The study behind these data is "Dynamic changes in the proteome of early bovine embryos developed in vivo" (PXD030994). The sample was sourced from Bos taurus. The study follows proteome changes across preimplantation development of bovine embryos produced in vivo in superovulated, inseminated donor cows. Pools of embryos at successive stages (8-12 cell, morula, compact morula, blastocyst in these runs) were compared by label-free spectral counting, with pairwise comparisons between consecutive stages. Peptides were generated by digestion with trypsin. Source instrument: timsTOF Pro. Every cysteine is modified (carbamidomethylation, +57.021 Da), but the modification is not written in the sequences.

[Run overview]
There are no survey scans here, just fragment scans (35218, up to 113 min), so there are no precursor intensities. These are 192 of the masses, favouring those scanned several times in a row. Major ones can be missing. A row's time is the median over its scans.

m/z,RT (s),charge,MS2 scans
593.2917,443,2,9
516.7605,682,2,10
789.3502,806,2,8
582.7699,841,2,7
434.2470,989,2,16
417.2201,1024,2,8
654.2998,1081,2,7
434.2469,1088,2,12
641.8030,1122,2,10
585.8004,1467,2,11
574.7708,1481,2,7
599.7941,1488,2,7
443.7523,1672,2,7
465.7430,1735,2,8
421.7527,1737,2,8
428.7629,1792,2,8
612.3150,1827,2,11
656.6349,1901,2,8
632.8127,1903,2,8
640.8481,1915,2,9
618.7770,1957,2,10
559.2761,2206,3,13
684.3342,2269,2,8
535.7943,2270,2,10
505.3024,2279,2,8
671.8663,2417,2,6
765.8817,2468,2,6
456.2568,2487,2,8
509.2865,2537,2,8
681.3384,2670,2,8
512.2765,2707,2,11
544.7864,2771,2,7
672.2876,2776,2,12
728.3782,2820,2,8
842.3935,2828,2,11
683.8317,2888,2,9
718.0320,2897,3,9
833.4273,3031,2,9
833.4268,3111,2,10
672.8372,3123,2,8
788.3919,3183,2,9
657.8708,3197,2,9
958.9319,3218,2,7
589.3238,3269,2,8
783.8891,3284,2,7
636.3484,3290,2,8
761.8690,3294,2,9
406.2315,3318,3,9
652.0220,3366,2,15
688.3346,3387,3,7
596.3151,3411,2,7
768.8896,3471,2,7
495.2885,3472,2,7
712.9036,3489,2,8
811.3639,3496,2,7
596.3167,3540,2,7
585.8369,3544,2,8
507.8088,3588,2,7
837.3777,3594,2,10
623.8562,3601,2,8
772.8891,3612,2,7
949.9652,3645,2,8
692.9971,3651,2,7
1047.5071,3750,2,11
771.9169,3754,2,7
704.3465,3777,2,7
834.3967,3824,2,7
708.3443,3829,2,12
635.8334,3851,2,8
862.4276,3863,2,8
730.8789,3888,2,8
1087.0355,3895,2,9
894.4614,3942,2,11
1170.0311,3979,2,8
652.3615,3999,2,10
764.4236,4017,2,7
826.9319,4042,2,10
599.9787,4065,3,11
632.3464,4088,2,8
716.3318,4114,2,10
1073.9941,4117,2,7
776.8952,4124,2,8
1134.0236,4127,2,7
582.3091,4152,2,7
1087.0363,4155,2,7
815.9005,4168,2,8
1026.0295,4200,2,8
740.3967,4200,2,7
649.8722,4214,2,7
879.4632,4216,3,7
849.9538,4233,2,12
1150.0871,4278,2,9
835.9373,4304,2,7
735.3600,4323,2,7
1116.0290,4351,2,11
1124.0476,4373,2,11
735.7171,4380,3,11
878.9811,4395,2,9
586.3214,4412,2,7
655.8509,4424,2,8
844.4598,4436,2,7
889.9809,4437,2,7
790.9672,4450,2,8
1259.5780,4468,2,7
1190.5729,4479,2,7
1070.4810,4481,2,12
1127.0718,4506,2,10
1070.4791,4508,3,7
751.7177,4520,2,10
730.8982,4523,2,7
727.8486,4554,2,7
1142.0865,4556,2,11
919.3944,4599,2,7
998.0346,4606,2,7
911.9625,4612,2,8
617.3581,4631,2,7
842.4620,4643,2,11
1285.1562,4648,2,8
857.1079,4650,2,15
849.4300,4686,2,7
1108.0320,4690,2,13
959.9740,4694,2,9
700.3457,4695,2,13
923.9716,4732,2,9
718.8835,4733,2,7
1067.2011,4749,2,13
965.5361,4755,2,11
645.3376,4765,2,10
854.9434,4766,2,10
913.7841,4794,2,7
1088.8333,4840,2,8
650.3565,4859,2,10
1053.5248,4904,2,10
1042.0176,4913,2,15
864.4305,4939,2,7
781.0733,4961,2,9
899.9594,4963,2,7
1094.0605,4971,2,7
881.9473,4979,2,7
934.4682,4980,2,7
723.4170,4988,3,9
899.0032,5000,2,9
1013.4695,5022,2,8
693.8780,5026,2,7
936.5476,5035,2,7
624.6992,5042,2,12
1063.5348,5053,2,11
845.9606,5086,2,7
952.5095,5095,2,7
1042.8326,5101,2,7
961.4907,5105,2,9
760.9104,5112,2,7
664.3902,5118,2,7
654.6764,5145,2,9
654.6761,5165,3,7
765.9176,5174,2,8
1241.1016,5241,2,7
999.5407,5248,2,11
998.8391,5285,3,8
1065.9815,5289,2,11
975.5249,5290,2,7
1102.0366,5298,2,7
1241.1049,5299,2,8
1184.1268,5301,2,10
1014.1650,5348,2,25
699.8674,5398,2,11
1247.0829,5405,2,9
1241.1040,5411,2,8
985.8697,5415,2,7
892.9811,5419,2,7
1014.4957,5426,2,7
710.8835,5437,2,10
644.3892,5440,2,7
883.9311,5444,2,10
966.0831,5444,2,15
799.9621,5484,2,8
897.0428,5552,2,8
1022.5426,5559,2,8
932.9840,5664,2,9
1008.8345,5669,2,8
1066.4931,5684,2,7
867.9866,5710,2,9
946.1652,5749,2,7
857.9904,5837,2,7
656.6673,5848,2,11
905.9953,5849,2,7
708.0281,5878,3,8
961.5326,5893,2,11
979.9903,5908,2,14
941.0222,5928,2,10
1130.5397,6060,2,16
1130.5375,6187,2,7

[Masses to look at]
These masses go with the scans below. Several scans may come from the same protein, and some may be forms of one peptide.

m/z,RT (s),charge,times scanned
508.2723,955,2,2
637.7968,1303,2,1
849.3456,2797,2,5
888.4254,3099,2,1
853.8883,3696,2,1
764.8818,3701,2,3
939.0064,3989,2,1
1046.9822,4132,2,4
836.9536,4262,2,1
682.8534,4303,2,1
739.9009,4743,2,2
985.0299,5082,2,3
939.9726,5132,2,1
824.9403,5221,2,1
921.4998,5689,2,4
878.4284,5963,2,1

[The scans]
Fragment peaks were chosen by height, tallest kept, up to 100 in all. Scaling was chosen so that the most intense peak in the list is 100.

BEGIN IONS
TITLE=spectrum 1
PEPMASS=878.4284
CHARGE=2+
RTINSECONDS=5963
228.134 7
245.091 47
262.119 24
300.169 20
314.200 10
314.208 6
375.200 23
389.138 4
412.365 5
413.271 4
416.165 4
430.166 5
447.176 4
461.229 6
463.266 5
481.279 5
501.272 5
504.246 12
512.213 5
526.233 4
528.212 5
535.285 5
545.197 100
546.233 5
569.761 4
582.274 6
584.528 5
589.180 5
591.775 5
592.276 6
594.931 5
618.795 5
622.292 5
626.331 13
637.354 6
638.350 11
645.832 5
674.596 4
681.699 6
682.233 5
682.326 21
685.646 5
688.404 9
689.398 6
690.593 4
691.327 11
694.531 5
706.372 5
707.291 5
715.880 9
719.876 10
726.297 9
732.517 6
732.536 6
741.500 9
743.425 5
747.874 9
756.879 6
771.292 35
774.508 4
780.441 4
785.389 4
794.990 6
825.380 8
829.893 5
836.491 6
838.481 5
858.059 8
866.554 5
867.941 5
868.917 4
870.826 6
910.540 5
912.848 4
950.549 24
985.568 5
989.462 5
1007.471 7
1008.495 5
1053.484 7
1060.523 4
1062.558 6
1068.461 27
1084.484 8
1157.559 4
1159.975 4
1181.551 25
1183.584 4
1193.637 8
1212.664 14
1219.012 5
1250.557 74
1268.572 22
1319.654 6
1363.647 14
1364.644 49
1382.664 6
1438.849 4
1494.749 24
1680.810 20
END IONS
Proposed peptide: GADPGM[+15.9949]PEPTVLSLLWG
Confidence: almost certain, 99%
Source protein: Mitochondrial import receptor subunit TOM7 homolog (TOMM7, Q2KI08)
Annotated peaks: 262.119 [y2] | 375.200 [y3] | 688.404 [y6] | 985.568 [y9] | 545.197 [b6] | 771.292 [b8] | 1068.461 [b11] | 1181.551 [b12] | 1268.572 [b13] | 1494.749 [b15] | 1680.810 [b16] | 1193.637 [y11-H2O] | 707.291 [b8-CH4SO] | 1250.557 [b13-H2O] | 1363.647 [b14-H2O] | 314.208 [int. TVL] | 413.271 [int. VLSL] | 528.212 [int. PGM[+15.9949]PE] | 637.354 [int. PEPTVL]

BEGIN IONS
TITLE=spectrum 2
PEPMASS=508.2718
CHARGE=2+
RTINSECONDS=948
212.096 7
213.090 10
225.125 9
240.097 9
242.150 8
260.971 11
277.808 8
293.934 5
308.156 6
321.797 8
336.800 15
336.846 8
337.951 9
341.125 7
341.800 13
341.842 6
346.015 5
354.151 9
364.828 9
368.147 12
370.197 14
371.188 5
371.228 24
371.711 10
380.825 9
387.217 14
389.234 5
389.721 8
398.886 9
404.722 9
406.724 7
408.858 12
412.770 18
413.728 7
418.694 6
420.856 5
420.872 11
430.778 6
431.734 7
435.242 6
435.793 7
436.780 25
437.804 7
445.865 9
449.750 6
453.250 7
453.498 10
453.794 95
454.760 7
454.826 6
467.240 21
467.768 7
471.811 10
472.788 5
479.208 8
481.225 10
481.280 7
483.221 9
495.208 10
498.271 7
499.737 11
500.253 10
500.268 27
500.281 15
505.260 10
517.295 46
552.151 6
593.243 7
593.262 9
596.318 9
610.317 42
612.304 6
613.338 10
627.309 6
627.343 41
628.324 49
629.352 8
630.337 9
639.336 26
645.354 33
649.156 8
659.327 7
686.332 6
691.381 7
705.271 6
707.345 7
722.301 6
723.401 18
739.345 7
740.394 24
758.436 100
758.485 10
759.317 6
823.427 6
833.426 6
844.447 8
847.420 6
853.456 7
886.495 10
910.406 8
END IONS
Proposed peptide: EQLQQEIK
Confidence: almost certain, 99%
Source protein: Transport and Golgi organization protein 1 homolog (MIA3, Q0VC16)
Annotated peaks: 389.234 [y3] | 517.295 [y4] | 645.354 [y5] | 758.436 [y6] | 886.495 [y7] | 371.188 [b3] | 627.309 [b5] | 371.228 [y3-H2O] | 500.268 [y4-NH3] | 627.343 [y5-H2O] | 628.324 [y5-NH3] | 435.242 [y7-NH3(2+)] | 240.097 [b2-H2O]

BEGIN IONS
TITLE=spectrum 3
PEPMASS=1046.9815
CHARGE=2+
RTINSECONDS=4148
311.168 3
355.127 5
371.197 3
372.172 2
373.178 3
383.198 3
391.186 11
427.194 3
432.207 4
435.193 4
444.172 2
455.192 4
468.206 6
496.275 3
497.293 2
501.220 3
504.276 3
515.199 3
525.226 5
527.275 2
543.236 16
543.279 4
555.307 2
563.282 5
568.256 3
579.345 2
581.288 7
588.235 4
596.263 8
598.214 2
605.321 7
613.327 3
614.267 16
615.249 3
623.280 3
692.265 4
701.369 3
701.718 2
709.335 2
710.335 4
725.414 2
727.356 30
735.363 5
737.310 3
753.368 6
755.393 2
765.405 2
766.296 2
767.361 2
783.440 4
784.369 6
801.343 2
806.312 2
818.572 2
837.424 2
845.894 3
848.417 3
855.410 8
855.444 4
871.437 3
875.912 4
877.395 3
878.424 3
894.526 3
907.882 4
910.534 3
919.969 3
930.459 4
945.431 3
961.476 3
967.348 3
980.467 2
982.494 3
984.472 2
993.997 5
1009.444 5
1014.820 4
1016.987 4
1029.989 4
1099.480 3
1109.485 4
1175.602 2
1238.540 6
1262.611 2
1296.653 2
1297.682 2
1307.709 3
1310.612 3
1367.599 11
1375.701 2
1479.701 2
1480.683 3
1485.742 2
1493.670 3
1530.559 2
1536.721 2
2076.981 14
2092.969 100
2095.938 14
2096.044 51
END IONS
Proposed peptide: EQVDAALGAEEM[+15.9949]VETLTDR
Confidence: almost certain, 99%
Source protein: Dynactin subunit 1 (DCTN1, A0A3Q1LJA4)
Annotated peaks: 391.186 [y3] | 504.276 [y4] | 605.321 [y5] | 980.467 [y8] | 1109.485 [y9] | 1238.540 [y10] | 1479.701 [y13] | 543.236 [b5] | 614.267 [b6] | 727.356 [b7] | 784.369 [b8] | 855.410 [b9] | 984.472 [b10] | 373.178 [y3-H2O] | 525.226 [b5-H2O] | 596.263 [b6-H2O] | 709.335 [b7-H2O] | 710.335 [b7-NH3] | 767.361 [b8-NH3] | 837.424 [b9-H2O]

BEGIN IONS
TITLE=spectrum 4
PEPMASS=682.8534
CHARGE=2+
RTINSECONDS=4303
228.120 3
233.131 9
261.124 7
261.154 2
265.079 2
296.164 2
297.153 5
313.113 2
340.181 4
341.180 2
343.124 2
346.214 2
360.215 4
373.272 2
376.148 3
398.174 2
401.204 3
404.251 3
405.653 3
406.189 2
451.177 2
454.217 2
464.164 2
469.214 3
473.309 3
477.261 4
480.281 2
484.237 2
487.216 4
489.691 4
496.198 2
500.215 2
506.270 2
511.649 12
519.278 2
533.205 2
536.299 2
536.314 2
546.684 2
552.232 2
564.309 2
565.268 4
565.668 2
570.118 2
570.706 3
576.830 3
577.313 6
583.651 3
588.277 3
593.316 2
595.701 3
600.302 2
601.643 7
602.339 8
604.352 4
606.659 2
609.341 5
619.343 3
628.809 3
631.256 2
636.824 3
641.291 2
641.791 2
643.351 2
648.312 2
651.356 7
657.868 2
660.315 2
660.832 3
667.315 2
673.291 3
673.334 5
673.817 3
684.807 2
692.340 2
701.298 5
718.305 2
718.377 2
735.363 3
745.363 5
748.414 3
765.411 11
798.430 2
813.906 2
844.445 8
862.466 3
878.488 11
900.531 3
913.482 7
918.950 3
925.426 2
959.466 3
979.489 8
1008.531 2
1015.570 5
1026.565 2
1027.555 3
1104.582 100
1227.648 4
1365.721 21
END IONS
Proposed peptide: M[+15.9949]LPELYELVNK
Confidence: almost certain, 99%
Source protein: Alpha-L-fucosidase (FUCA2, F1N5H2)
Annotated peaks: 261.154 [y2] | 360.215 [y3] | 473.309 [y4] | 602.339 [y5] | 765.411 [y6] | 878.488 [y7] | 609.341 [y10(2+)] | 261.124 [b2] | 487.216 [b4] | 600.302 [b5] | 1104.582 [b9] | 469.214 [b4-H2O] | 745.363 [b6-H2O] | 233.131 [a2] | 340.181 [int. LPE] | 519.278 [int. LYEL]

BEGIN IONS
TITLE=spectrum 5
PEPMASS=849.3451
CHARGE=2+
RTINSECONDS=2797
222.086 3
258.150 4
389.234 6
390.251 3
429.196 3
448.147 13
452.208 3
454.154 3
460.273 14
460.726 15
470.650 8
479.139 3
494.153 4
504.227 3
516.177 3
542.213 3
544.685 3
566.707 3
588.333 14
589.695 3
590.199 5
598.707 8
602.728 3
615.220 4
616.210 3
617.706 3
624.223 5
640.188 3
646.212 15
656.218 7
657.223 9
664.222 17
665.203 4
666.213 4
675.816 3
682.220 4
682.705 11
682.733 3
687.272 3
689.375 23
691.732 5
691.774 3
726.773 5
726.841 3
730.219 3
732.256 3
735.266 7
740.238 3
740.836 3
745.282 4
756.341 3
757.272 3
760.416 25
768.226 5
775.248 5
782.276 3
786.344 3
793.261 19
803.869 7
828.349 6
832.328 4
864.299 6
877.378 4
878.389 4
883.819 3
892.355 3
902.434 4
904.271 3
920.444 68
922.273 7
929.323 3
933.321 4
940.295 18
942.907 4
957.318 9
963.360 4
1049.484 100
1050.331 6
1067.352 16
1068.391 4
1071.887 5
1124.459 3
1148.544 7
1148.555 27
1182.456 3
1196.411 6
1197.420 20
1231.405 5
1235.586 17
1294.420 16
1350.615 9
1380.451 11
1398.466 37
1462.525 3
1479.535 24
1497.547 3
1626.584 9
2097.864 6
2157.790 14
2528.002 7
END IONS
Proposed peptide: unassigned

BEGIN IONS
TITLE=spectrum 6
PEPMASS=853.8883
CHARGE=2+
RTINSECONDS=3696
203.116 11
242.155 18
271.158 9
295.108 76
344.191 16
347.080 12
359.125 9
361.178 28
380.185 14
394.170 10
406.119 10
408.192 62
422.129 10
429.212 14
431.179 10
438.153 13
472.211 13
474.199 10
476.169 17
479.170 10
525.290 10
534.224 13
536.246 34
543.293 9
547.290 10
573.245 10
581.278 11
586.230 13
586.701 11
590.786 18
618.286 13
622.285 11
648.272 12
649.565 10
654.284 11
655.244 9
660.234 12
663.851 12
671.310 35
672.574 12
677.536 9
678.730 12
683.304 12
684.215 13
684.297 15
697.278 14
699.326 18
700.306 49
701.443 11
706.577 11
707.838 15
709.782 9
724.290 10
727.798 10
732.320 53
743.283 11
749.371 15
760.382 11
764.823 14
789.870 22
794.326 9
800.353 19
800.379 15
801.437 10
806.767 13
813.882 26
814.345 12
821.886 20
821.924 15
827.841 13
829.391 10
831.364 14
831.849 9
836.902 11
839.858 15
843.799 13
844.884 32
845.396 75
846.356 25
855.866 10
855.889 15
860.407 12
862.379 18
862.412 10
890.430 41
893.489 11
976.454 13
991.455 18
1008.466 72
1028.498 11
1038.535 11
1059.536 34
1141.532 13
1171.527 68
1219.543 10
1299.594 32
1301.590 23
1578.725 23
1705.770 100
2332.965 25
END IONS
Proposed peptide: M[+15.9949]FLQYYLNEQGER
Confidence: almost certain, 99%
Source protein: H/ACA ribonucleoprotein complex subunit 3 (NOP10, Q3ZBF2)
Annotated peaks: 361.178 [y3] | 618.286 [y5] | 732.320 [y6] | 845.396 [y7] | 1008.466 [y8] | 1171.527 [y9] | 1299.594 [y10] | 295.108 [b2] | 408.192 [b3] | 536.246 [b4] | 699.326 [b5] | 862.379 [b6] | 472.211 [y4-NH3] | 991.455 [y8-NH3] | 821.886 [prec-CH4SO(2+)] | 844.884 [prec-H2O(2+)]

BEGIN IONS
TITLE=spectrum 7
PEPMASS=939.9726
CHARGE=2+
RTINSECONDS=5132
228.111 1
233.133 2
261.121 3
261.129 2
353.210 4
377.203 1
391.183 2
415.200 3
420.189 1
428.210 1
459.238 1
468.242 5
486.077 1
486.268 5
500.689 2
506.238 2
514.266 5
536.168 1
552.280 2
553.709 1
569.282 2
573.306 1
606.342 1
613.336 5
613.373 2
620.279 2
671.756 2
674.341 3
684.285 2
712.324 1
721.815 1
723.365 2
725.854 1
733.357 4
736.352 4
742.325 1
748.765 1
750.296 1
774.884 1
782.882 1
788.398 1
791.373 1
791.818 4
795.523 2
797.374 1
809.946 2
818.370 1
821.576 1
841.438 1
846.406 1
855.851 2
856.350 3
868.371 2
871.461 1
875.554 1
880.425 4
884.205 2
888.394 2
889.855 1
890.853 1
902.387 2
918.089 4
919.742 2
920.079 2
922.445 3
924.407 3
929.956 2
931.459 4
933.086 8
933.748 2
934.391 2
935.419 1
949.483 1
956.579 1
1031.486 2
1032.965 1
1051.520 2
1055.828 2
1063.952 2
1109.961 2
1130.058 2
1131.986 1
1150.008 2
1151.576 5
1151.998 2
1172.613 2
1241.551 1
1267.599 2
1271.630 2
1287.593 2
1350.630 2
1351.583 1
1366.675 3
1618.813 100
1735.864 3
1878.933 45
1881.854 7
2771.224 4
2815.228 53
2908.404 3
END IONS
Proposed peptide: M[+15.9949]IPGVVDTGLFINMAER
Confidence: almost certain, 99%
Source protein: Ribose-5-phosphate isomerase (RPIA, Q3T186)
Annotated peaks: 506.238 [y4] | 620.279 [y5] | 733.357 [y6] | 880.425 [y7] | 1151.576 [y10] | 1618.813 [y15] | 261.129 [b2] | 415.200 [b4] | 514.266 [b5] | 613.336 [b6] | 674.341 [y12-H2O(2+)] | 233.133 [a2] | 486.268 [a5] | 931.459 [prec-NH3(2+)] | 1878.933 [prec] | 468.242 [int. PGVVD]

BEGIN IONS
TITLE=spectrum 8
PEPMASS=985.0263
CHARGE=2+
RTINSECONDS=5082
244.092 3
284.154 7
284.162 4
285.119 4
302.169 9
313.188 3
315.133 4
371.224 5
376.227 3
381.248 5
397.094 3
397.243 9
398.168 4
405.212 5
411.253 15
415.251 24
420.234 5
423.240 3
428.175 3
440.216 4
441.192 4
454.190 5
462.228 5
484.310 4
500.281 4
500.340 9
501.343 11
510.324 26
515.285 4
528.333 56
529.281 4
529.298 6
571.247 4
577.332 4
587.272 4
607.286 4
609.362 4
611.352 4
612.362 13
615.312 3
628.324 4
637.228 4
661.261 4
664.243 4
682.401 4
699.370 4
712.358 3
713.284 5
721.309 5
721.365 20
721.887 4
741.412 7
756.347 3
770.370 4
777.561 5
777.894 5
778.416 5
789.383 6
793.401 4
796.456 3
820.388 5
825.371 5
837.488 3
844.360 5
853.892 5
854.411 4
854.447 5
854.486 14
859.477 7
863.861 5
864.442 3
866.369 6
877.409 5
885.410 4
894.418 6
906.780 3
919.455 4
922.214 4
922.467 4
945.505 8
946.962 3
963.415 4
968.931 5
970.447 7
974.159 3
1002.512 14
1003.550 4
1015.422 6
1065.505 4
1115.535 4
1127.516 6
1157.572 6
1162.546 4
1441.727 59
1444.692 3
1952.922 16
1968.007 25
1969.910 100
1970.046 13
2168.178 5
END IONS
Proposed peptide: TVTLIPGDGIGPEISAAVMK
Confidence: highly likely, 90%
Source protein: Isocitrate dehydrogenase [NAD] subunit alpha, mitochondrial (IDH3A, P41563)
Annotated peaks: 945.505 [y9] | 1002.512 [y10] | 1441.727 [y15] | 721.365 [y15(2+)] | 777.894 [y16(2+)] | 302.169 [b3] | 415.251 [b4] | 528.333 [b5] | 682.401 [b7] | 854.447 [b9] | 712.358 [y15-H2O(2+)] | 284.162 [b3-H2O] | 397.243 [b4-H2O] | 510.324 [b5-H2O] | 500.340 [a5] | 381.248 [int. LIPG]

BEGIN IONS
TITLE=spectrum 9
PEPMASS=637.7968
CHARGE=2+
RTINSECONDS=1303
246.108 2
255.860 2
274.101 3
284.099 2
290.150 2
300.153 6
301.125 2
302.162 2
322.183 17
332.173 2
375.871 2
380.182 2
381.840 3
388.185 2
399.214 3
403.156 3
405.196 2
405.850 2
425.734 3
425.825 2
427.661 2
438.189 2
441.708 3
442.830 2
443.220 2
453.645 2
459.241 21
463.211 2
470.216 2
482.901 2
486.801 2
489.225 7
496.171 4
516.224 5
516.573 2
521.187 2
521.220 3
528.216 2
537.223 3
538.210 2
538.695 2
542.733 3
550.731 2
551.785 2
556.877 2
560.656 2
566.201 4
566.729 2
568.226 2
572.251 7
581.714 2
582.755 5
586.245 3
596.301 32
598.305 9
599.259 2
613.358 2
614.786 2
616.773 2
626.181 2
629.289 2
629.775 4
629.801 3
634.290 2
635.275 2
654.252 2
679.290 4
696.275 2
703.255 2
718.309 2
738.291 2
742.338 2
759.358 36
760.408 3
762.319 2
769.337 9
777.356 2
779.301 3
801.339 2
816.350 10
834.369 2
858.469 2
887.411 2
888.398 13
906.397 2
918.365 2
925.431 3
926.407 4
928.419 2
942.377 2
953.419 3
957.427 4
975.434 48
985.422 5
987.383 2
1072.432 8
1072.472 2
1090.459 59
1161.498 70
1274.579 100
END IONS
Proposed peptide: IADSEYHHFR
Confidence: almost certain, 99%
Source protein: Galectin (LGALS7, A0A3Q1MTP5)
Annotated peaks: 322.183 [y2] | 459.241 [y3] | 596.301 [y4] | 759.358 [y5] | 380.182 [y5(2+)] | 888.398 [y6] | 975.434 [y7] | 1090.459 [y8] | 1161.498 [y9] | 300.153 [b3] | 516.224 [b5] | 679.290 [b6] | 816.350 [b7] | 953.419 [b8] | 550.731 [b9(2+)] | 742.338 [y5-NH3] | 957.427 [y7-H2O] | 1072.432 [y8-H2O] | 537.223 [y8-NH3(2+)] | 572.251 [y9-H2O(2+)] | 629.289 [prec-NH3(2+)] | 1274.579 [prec] | 274.101 [int. ADS] | 301.125 [int. YH]

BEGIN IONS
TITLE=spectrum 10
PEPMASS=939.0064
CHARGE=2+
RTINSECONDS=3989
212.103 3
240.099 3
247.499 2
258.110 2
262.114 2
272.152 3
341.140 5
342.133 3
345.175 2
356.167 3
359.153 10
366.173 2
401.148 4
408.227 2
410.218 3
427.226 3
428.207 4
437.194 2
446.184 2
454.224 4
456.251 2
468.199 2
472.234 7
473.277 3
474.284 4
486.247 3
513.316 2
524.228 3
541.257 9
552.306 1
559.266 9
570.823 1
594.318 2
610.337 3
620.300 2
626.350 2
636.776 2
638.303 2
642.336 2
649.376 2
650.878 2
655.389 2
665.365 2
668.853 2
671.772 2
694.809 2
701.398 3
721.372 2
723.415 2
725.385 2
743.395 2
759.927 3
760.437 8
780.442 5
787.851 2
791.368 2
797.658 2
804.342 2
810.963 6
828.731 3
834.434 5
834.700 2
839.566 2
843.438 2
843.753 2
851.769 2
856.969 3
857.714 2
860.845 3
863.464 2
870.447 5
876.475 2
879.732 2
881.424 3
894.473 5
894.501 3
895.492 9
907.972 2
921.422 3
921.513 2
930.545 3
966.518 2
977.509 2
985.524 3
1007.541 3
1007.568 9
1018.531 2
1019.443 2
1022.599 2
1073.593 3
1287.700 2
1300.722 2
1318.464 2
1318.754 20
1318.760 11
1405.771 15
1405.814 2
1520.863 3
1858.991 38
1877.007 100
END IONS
Proposed peptide: EQTLSPTIINGLHNIAR
Confidence: almost certain, 99%
Source protein: Protein transport protein Sec31A (SEC31A, A0AAA9SZZ0)
Annotated peaks: 473.277 [y4] | 610.337 [y5] | 723.415 [y6] | 780.442 [y7] | 894.501 [y8] | 1007.568 [y9] | 1318.760 [y12] | 1405.771 [y13] | 759.927 [y14(2+)] | 258.110 [b2] | 359.153 [b3] | 472.234 [b4] | 559.266 [b5] | 870.447 [b8] | 456.251 [y4-NH3] | 552.306 [y10-NH3(2+)] | 1300.722 [y12-H2O] | 650.878 [y12-H2O(2+)] | 240.099 [b2-H2O] | 341.140 [b3-H2O] | 342.133 [b3-NH3] | 454.224 [b4-H2O] | 541.257 [b5-H2O] | 638.303 [b6-H2O] | 966.518 [b9-NH3] | 843.438 [b16-NH3(2+)] | 1877.007 [prec]

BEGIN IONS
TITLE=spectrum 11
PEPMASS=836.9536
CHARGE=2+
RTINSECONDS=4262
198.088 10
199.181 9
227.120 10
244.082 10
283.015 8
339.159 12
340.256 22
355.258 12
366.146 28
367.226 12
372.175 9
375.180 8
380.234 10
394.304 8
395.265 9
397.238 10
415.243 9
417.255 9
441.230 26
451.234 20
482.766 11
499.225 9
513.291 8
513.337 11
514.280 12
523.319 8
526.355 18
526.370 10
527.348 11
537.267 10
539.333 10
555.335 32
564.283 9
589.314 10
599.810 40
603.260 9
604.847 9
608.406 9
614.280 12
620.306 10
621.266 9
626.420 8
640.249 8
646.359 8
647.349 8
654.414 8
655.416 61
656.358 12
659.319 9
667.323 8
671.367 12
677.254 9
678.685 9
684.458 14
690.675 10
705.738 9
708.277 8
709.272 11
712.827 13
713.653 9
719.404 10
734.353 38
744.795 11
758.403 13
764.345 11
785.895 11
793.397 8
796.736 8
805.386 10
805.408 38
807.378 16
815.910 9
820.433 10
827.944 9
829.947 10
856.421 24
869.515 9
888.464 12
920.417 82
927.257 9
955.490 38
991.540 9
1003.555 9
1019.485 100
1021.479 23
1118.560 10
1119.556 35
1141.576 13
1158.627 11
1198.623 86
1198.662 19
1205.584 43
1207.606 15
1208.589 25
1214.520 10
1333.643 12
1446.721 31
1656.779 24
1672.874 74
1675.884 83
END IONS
Proposed peptide: LLLQSVVDANM[+15.9949]NALR
Confidence: almost certain, 99%
Source protein: Beta-mannosidase (MANBA, Q29444)
Annotated peaks: 620.306 [y5] | 734.353 [y6] | 805.386 [y7] | 920.417 [y8] | 1019.485 [y9] | 1118.560 [y10] | 1205.584 [y11] | 1333.643 [y12] | 667.323 [y12(2+)] | 1446.721 [y13] | 340.256 [b3] | 654.414 [b6] | 856.421 [y8-CH4SO] | 955.490 [y9-CH4SO] | 199.181 [a2] | 626.420 [a6] | 827.944 [prec-H2O(2+)]

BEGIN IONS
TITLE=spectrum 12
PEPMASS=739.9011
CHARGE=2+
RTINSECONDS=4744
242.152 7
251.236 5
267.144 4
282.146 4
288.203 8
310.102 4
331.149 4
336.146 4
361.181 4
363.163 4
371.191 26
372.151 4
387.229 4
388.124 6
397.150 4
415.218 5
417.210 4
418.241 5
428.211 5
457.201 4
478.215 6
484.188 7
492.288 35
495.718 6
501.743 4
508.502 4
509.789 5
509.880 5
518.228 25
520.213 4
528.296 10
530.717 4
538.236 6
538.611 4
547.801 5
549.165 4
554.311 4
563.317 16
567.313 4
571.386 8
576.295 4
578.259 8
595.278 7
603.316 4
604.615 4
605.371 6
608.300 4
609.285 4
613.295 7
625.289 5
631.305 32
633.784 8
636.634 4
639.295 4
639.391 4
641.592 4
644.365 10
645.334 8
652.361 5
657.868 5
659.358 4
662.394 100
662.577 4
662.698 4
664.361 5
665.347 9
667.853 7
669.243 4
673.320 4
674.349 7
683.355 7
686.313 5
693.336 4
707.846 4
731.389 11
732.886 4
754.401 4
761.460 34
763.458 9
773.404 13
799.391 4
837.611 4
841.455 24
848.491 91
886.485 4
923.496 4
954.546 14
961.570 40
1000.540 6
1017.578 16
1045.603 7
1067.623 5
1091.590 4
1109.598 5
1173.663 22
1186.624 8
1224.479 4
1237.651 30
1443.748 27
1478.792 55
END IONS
Proposed peptide: LQEM[+15.9949]LSVGLGFLR
Confidence: almost certain, 99%
Source protein: Metadherin (MTDH, A0A3Q1MQI0)
Annotated peaks: 288.203 [y2] | 492.288 [y4] | 605.371 [y5] | 662.394 [y6] | 761.460 [y7] | 848.491 [y8] | 961.570 [y9] | 1237.651 [y11] | 683.355 [y12(2+)] | 242.152 [b2] | 371.191 [b3] | 518.228 [b4] | 631.305 [b5] | 418.241 [y3-NH3] | 1091.590 [y10-NH3] | 674.349 [y12-H2O(2+)] | 567.313 [b5-CH4SO] | 613.295 [b5-H2O] | 799.391 [b7-H2O] | 603.316 [a5] | 731.389 [prec-NH3(2+)] | 1478.792 [prec]

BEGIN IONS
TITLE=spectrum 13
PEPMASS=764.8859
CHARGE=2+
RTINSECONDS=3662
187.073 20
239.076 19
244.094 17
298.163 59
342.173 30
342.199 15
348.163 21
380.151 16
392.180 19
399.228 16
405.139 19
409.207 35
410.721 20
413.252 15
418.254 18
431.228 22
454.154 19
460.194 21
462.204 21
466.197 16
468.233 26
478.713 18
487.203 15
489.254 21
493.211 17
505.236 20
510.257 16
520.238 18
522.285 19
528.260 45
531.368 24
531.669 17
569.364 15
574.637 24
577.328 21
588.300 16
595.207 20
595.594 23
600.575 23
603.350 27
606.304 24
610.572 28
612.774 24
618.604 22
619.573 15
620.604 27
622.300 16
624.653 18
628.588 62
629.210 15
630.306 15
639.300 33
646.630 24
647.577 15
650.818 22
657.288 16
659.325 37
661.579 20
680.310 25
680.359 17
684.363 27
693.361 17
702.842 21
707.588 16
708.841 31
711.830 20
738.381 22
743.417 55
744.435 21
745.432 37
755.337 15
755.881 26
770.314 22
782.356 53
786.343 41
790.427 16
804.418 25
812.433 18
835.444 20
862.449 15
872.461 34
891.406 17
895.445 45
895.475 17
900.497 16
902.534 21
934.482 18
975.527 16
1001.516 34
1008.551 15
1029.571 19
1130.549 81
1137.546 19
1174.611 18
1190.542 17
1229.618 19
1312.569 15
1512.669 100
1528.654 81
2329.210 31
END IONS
Proposed peptide: EGLVEEEPDITLGK
Confidence: highly likely, 90%
Source protein: URB2 ribosome biogenesis homolog (URB2, F1MJR1)
Annotated peaks: 743.417 [y7] | 872.461 [y8] | 1001.516 [y9] | 1130.549 [y10] | 1229.618 [y11] | 187.073 [b2] | 399.228 [b4] | 528.260 [b5] | 786.343 [b7] | 606.304 [y11-H2O(2+)] | 510.257 [b5-H2O] | 639.300 [b6-H2O] | 755.881 [prec-H2O(2+)]

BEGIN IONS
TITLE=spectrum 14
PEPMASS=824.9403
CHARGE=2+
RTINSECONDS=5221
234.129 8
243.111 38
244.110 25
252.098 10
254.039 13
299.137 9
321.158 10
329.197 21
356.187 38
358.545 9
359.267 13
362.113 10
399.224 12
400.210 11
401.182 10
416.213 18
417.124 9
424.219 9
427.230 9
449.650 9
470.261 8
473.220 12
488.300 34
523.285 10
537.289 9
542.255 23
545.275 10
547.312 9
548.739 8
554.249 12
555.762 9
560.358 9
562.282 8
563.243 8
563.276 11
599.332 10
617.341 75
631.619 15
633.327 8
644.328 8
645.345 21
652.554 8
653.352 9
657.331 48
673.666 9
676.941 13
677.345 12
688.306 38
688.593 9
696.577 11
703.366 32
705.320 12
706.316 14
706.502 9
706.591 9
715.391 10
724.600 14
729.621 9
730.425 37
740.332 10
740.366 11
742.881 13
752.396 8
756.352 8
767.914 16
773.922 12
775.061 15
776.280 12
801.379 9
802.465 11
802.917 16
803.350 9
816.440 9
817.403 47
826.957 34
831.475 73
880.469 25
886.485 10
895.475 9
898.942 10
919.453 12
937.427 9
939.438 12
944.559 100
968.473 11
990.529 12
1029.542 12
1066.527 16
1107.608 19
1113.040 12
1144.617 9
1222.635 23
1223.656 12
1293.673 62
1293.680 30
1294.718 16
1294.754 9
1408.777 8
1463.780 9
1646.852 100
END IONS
Proposed peptide: NAGIADYLTIEELVK
Confidence: almost certain, 99%
Source protein: Alpha-L-fucosidase (FUCA2, F1N5H2)
Annotated peaks: 359.267 [y3] | 488.300 [y4] | 617.341 [y5] | 730.425 [y6] | 831.475 [y7] | 944.559 [y8] | 1107.608 [y9] | 1222.635 [y10] | 1293.680 [y11] | 1463.780 [y13] | 767.914 [y14(2+)] | 243.111 [b3] | 356.187 [b4] | 427.230 [b5] | 542.255 [b6] | 705.320 [b7] | 919.453 [b9] | 599.332 [y5-H2O] | 688.306 [b7-NH3] | 801.379 [b8-NH3] | 816.440 [prec-NH3(2+)] | 473.220 [int. TIEE]

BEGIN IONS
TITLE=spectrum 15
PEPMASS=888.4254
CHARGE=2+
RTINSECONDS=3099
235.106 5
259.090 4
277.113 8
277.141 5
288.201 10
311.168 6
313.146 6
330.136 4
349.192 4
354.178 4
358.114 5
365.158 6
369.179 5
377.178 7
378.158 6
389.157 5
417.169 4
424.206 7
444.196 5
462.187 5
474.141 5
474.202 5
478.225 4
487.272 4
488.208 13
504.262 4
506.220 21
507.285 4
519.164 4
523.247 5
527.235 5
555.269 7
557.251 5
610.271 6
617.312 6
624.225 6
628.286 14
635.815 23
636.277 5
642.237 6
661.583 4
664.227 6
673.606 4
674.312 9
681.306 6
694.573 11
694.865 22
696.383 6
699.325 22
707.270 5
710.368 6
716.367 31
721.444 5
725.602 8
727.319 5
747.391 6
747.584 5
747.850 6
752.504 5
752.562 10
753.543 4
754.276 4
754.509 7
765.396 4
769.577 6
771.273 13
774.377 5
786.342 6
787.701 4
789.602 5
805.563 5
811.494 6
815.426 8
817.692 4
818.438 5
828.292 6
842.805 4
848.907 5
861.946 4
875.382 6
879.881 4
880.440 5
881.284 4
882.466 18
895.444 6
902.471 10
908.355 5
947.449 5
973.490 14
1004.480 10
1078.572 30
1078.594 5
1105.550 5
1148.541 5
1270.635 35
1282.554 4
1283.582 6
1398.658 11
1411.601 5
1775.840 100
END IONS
Proposed peptide: TGAFEPAEASVNAQDLR
Confidence: almost certain, 99%
Source protein: Notchless protein homolog 1 (NLE1, Q58D20)
Annotated peaks: 288.201 [y2] | 716.367 [y6] | 815.426 [y7] | 902.471 [y8] | 973.490 [y9] | 1270.635 [y12] | 635.815 [y12(2+)] | 377.178 [b4] | 506.220 [b5] | 674.312 [b7] | 699.325 [y6-NH3] | 488.208 [b5-H2O] | 478.225 [a5] | 1775.840 [prec] | 555.269 [int. PAEASV]
Probably co-isolated: TEASPAAAPVPVAEDVPR (2+, m/z 888.95): 557.251 [b6] | 628.286 [b7] | 882.466 [y8] | 895.444 [b10]

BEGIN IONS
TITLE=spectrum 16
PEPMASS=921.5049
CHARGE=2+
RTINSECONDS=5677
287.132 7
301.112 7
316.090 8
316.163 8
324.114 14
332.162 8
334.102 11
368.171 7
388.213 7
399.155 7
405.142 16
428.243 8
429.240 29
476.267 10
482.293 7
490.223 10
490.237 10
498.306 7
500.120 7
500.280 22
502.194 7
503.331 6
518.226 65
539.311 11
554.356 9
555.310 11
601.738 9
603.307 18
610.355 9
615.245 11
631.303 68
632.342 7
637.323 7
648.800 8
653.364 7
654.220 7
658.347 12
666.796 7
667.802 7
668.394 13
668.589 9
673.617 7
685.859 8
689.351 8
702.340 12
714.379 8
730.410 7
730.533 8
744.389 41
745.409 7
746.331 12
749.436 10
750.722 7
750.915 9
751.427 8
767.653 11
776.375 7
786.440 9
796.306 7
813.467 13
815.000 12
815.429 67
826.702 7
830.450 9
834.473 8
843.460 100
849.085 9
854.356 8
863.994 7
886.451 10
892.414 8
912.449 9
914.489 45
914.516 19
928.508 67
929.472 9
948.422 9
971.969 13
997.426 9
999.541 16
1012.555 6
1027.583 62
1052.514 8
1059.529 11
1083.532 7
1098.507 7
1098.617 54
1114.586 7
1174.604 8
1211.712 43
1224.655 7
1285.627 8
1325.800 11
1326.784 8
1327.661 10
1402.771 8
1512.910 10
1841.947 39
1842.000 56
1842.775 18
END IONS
Proposed peptide: M[+15.9949]ADAIILAIAGGQELLAR
Confidence: almost certain, 99%
Source protein: Protein transport protein Sec31A (SEC31A, A0AAA9SZZ0)
Annotated peaks: 786.440 [y7] | 843.460 [y8] | 914.516 [y9] | 1027.583 [y10] | 1098.617 [y11] | 1211.712 [y12] | 334.102 [b3] | 405.142 [b4] | 518.226 [b5] | 631.303 [b6] | 744.389 [b7] | 815.429 [b8] | 928.508 [b9] | 999.541 [b10] | 316.090 [b3-H2O] | 751.427 [b8-CH4SO] | 1842.000 [prec]

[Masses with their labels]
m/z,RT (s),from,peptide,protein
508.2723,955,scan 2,EQLQQEIK,MIA3
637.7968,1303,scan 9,IADSEYHHFR,LGALS7
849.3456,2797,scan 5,unassigned,-
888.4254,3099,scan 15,TGAFEPAEASVNAQDLR,NLE1
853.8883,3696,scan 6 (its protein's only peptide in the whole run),M[+15.9949]FLQYYLNEQGER,NOP10 (rests on one peptide)
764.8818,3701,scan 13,EGLVEEEPDITLGK,URB2
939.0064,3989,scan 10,EQTLSPTIINGLHNIAR,SEC31A
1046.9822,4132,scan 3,EQVDAALGAEEM[+15.9949]VETLTDR,DCTN1
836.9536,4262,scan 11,LLLQSVVDANM[+15.9949]NALR,MANBA
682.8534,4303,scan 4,M[+15.9949]LPELYELVNK,FUCA2
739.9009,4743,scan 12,LQEM[+15.9949]LSVGLGFLR,MTDH
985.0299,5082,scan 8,TVTLIPGDGIGPEISAAVMK,IDH3A
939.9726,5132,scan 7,M[+15.9949]IPGVVDTGLFINMAER,RPIA
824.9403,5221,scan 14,NAGIADYLTIEELVK,FUCA2
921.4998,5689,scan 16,M[+15.9949]ADAIILAIAGGQELLAR,SEC31A
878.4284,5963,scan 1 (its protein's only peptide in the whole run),GADPGM[+15.9949]PEPTVLSLLWG,TOMM7 (rests on one peptide)

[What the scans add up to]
- Scans 4 and 14: 2 peptides of Alpha-L-fucosidase (FUCA2, F1N5H2). These scans cover residues 207-217 and 305-319 of its 465 residues.
- Scans 10 and 16: 2 peptides of Protein transport protein Sec31A (SEC31A, A0AAA9SZZ0). These scans cover residues 595-612 and 1192-1208 of its 1253 residues.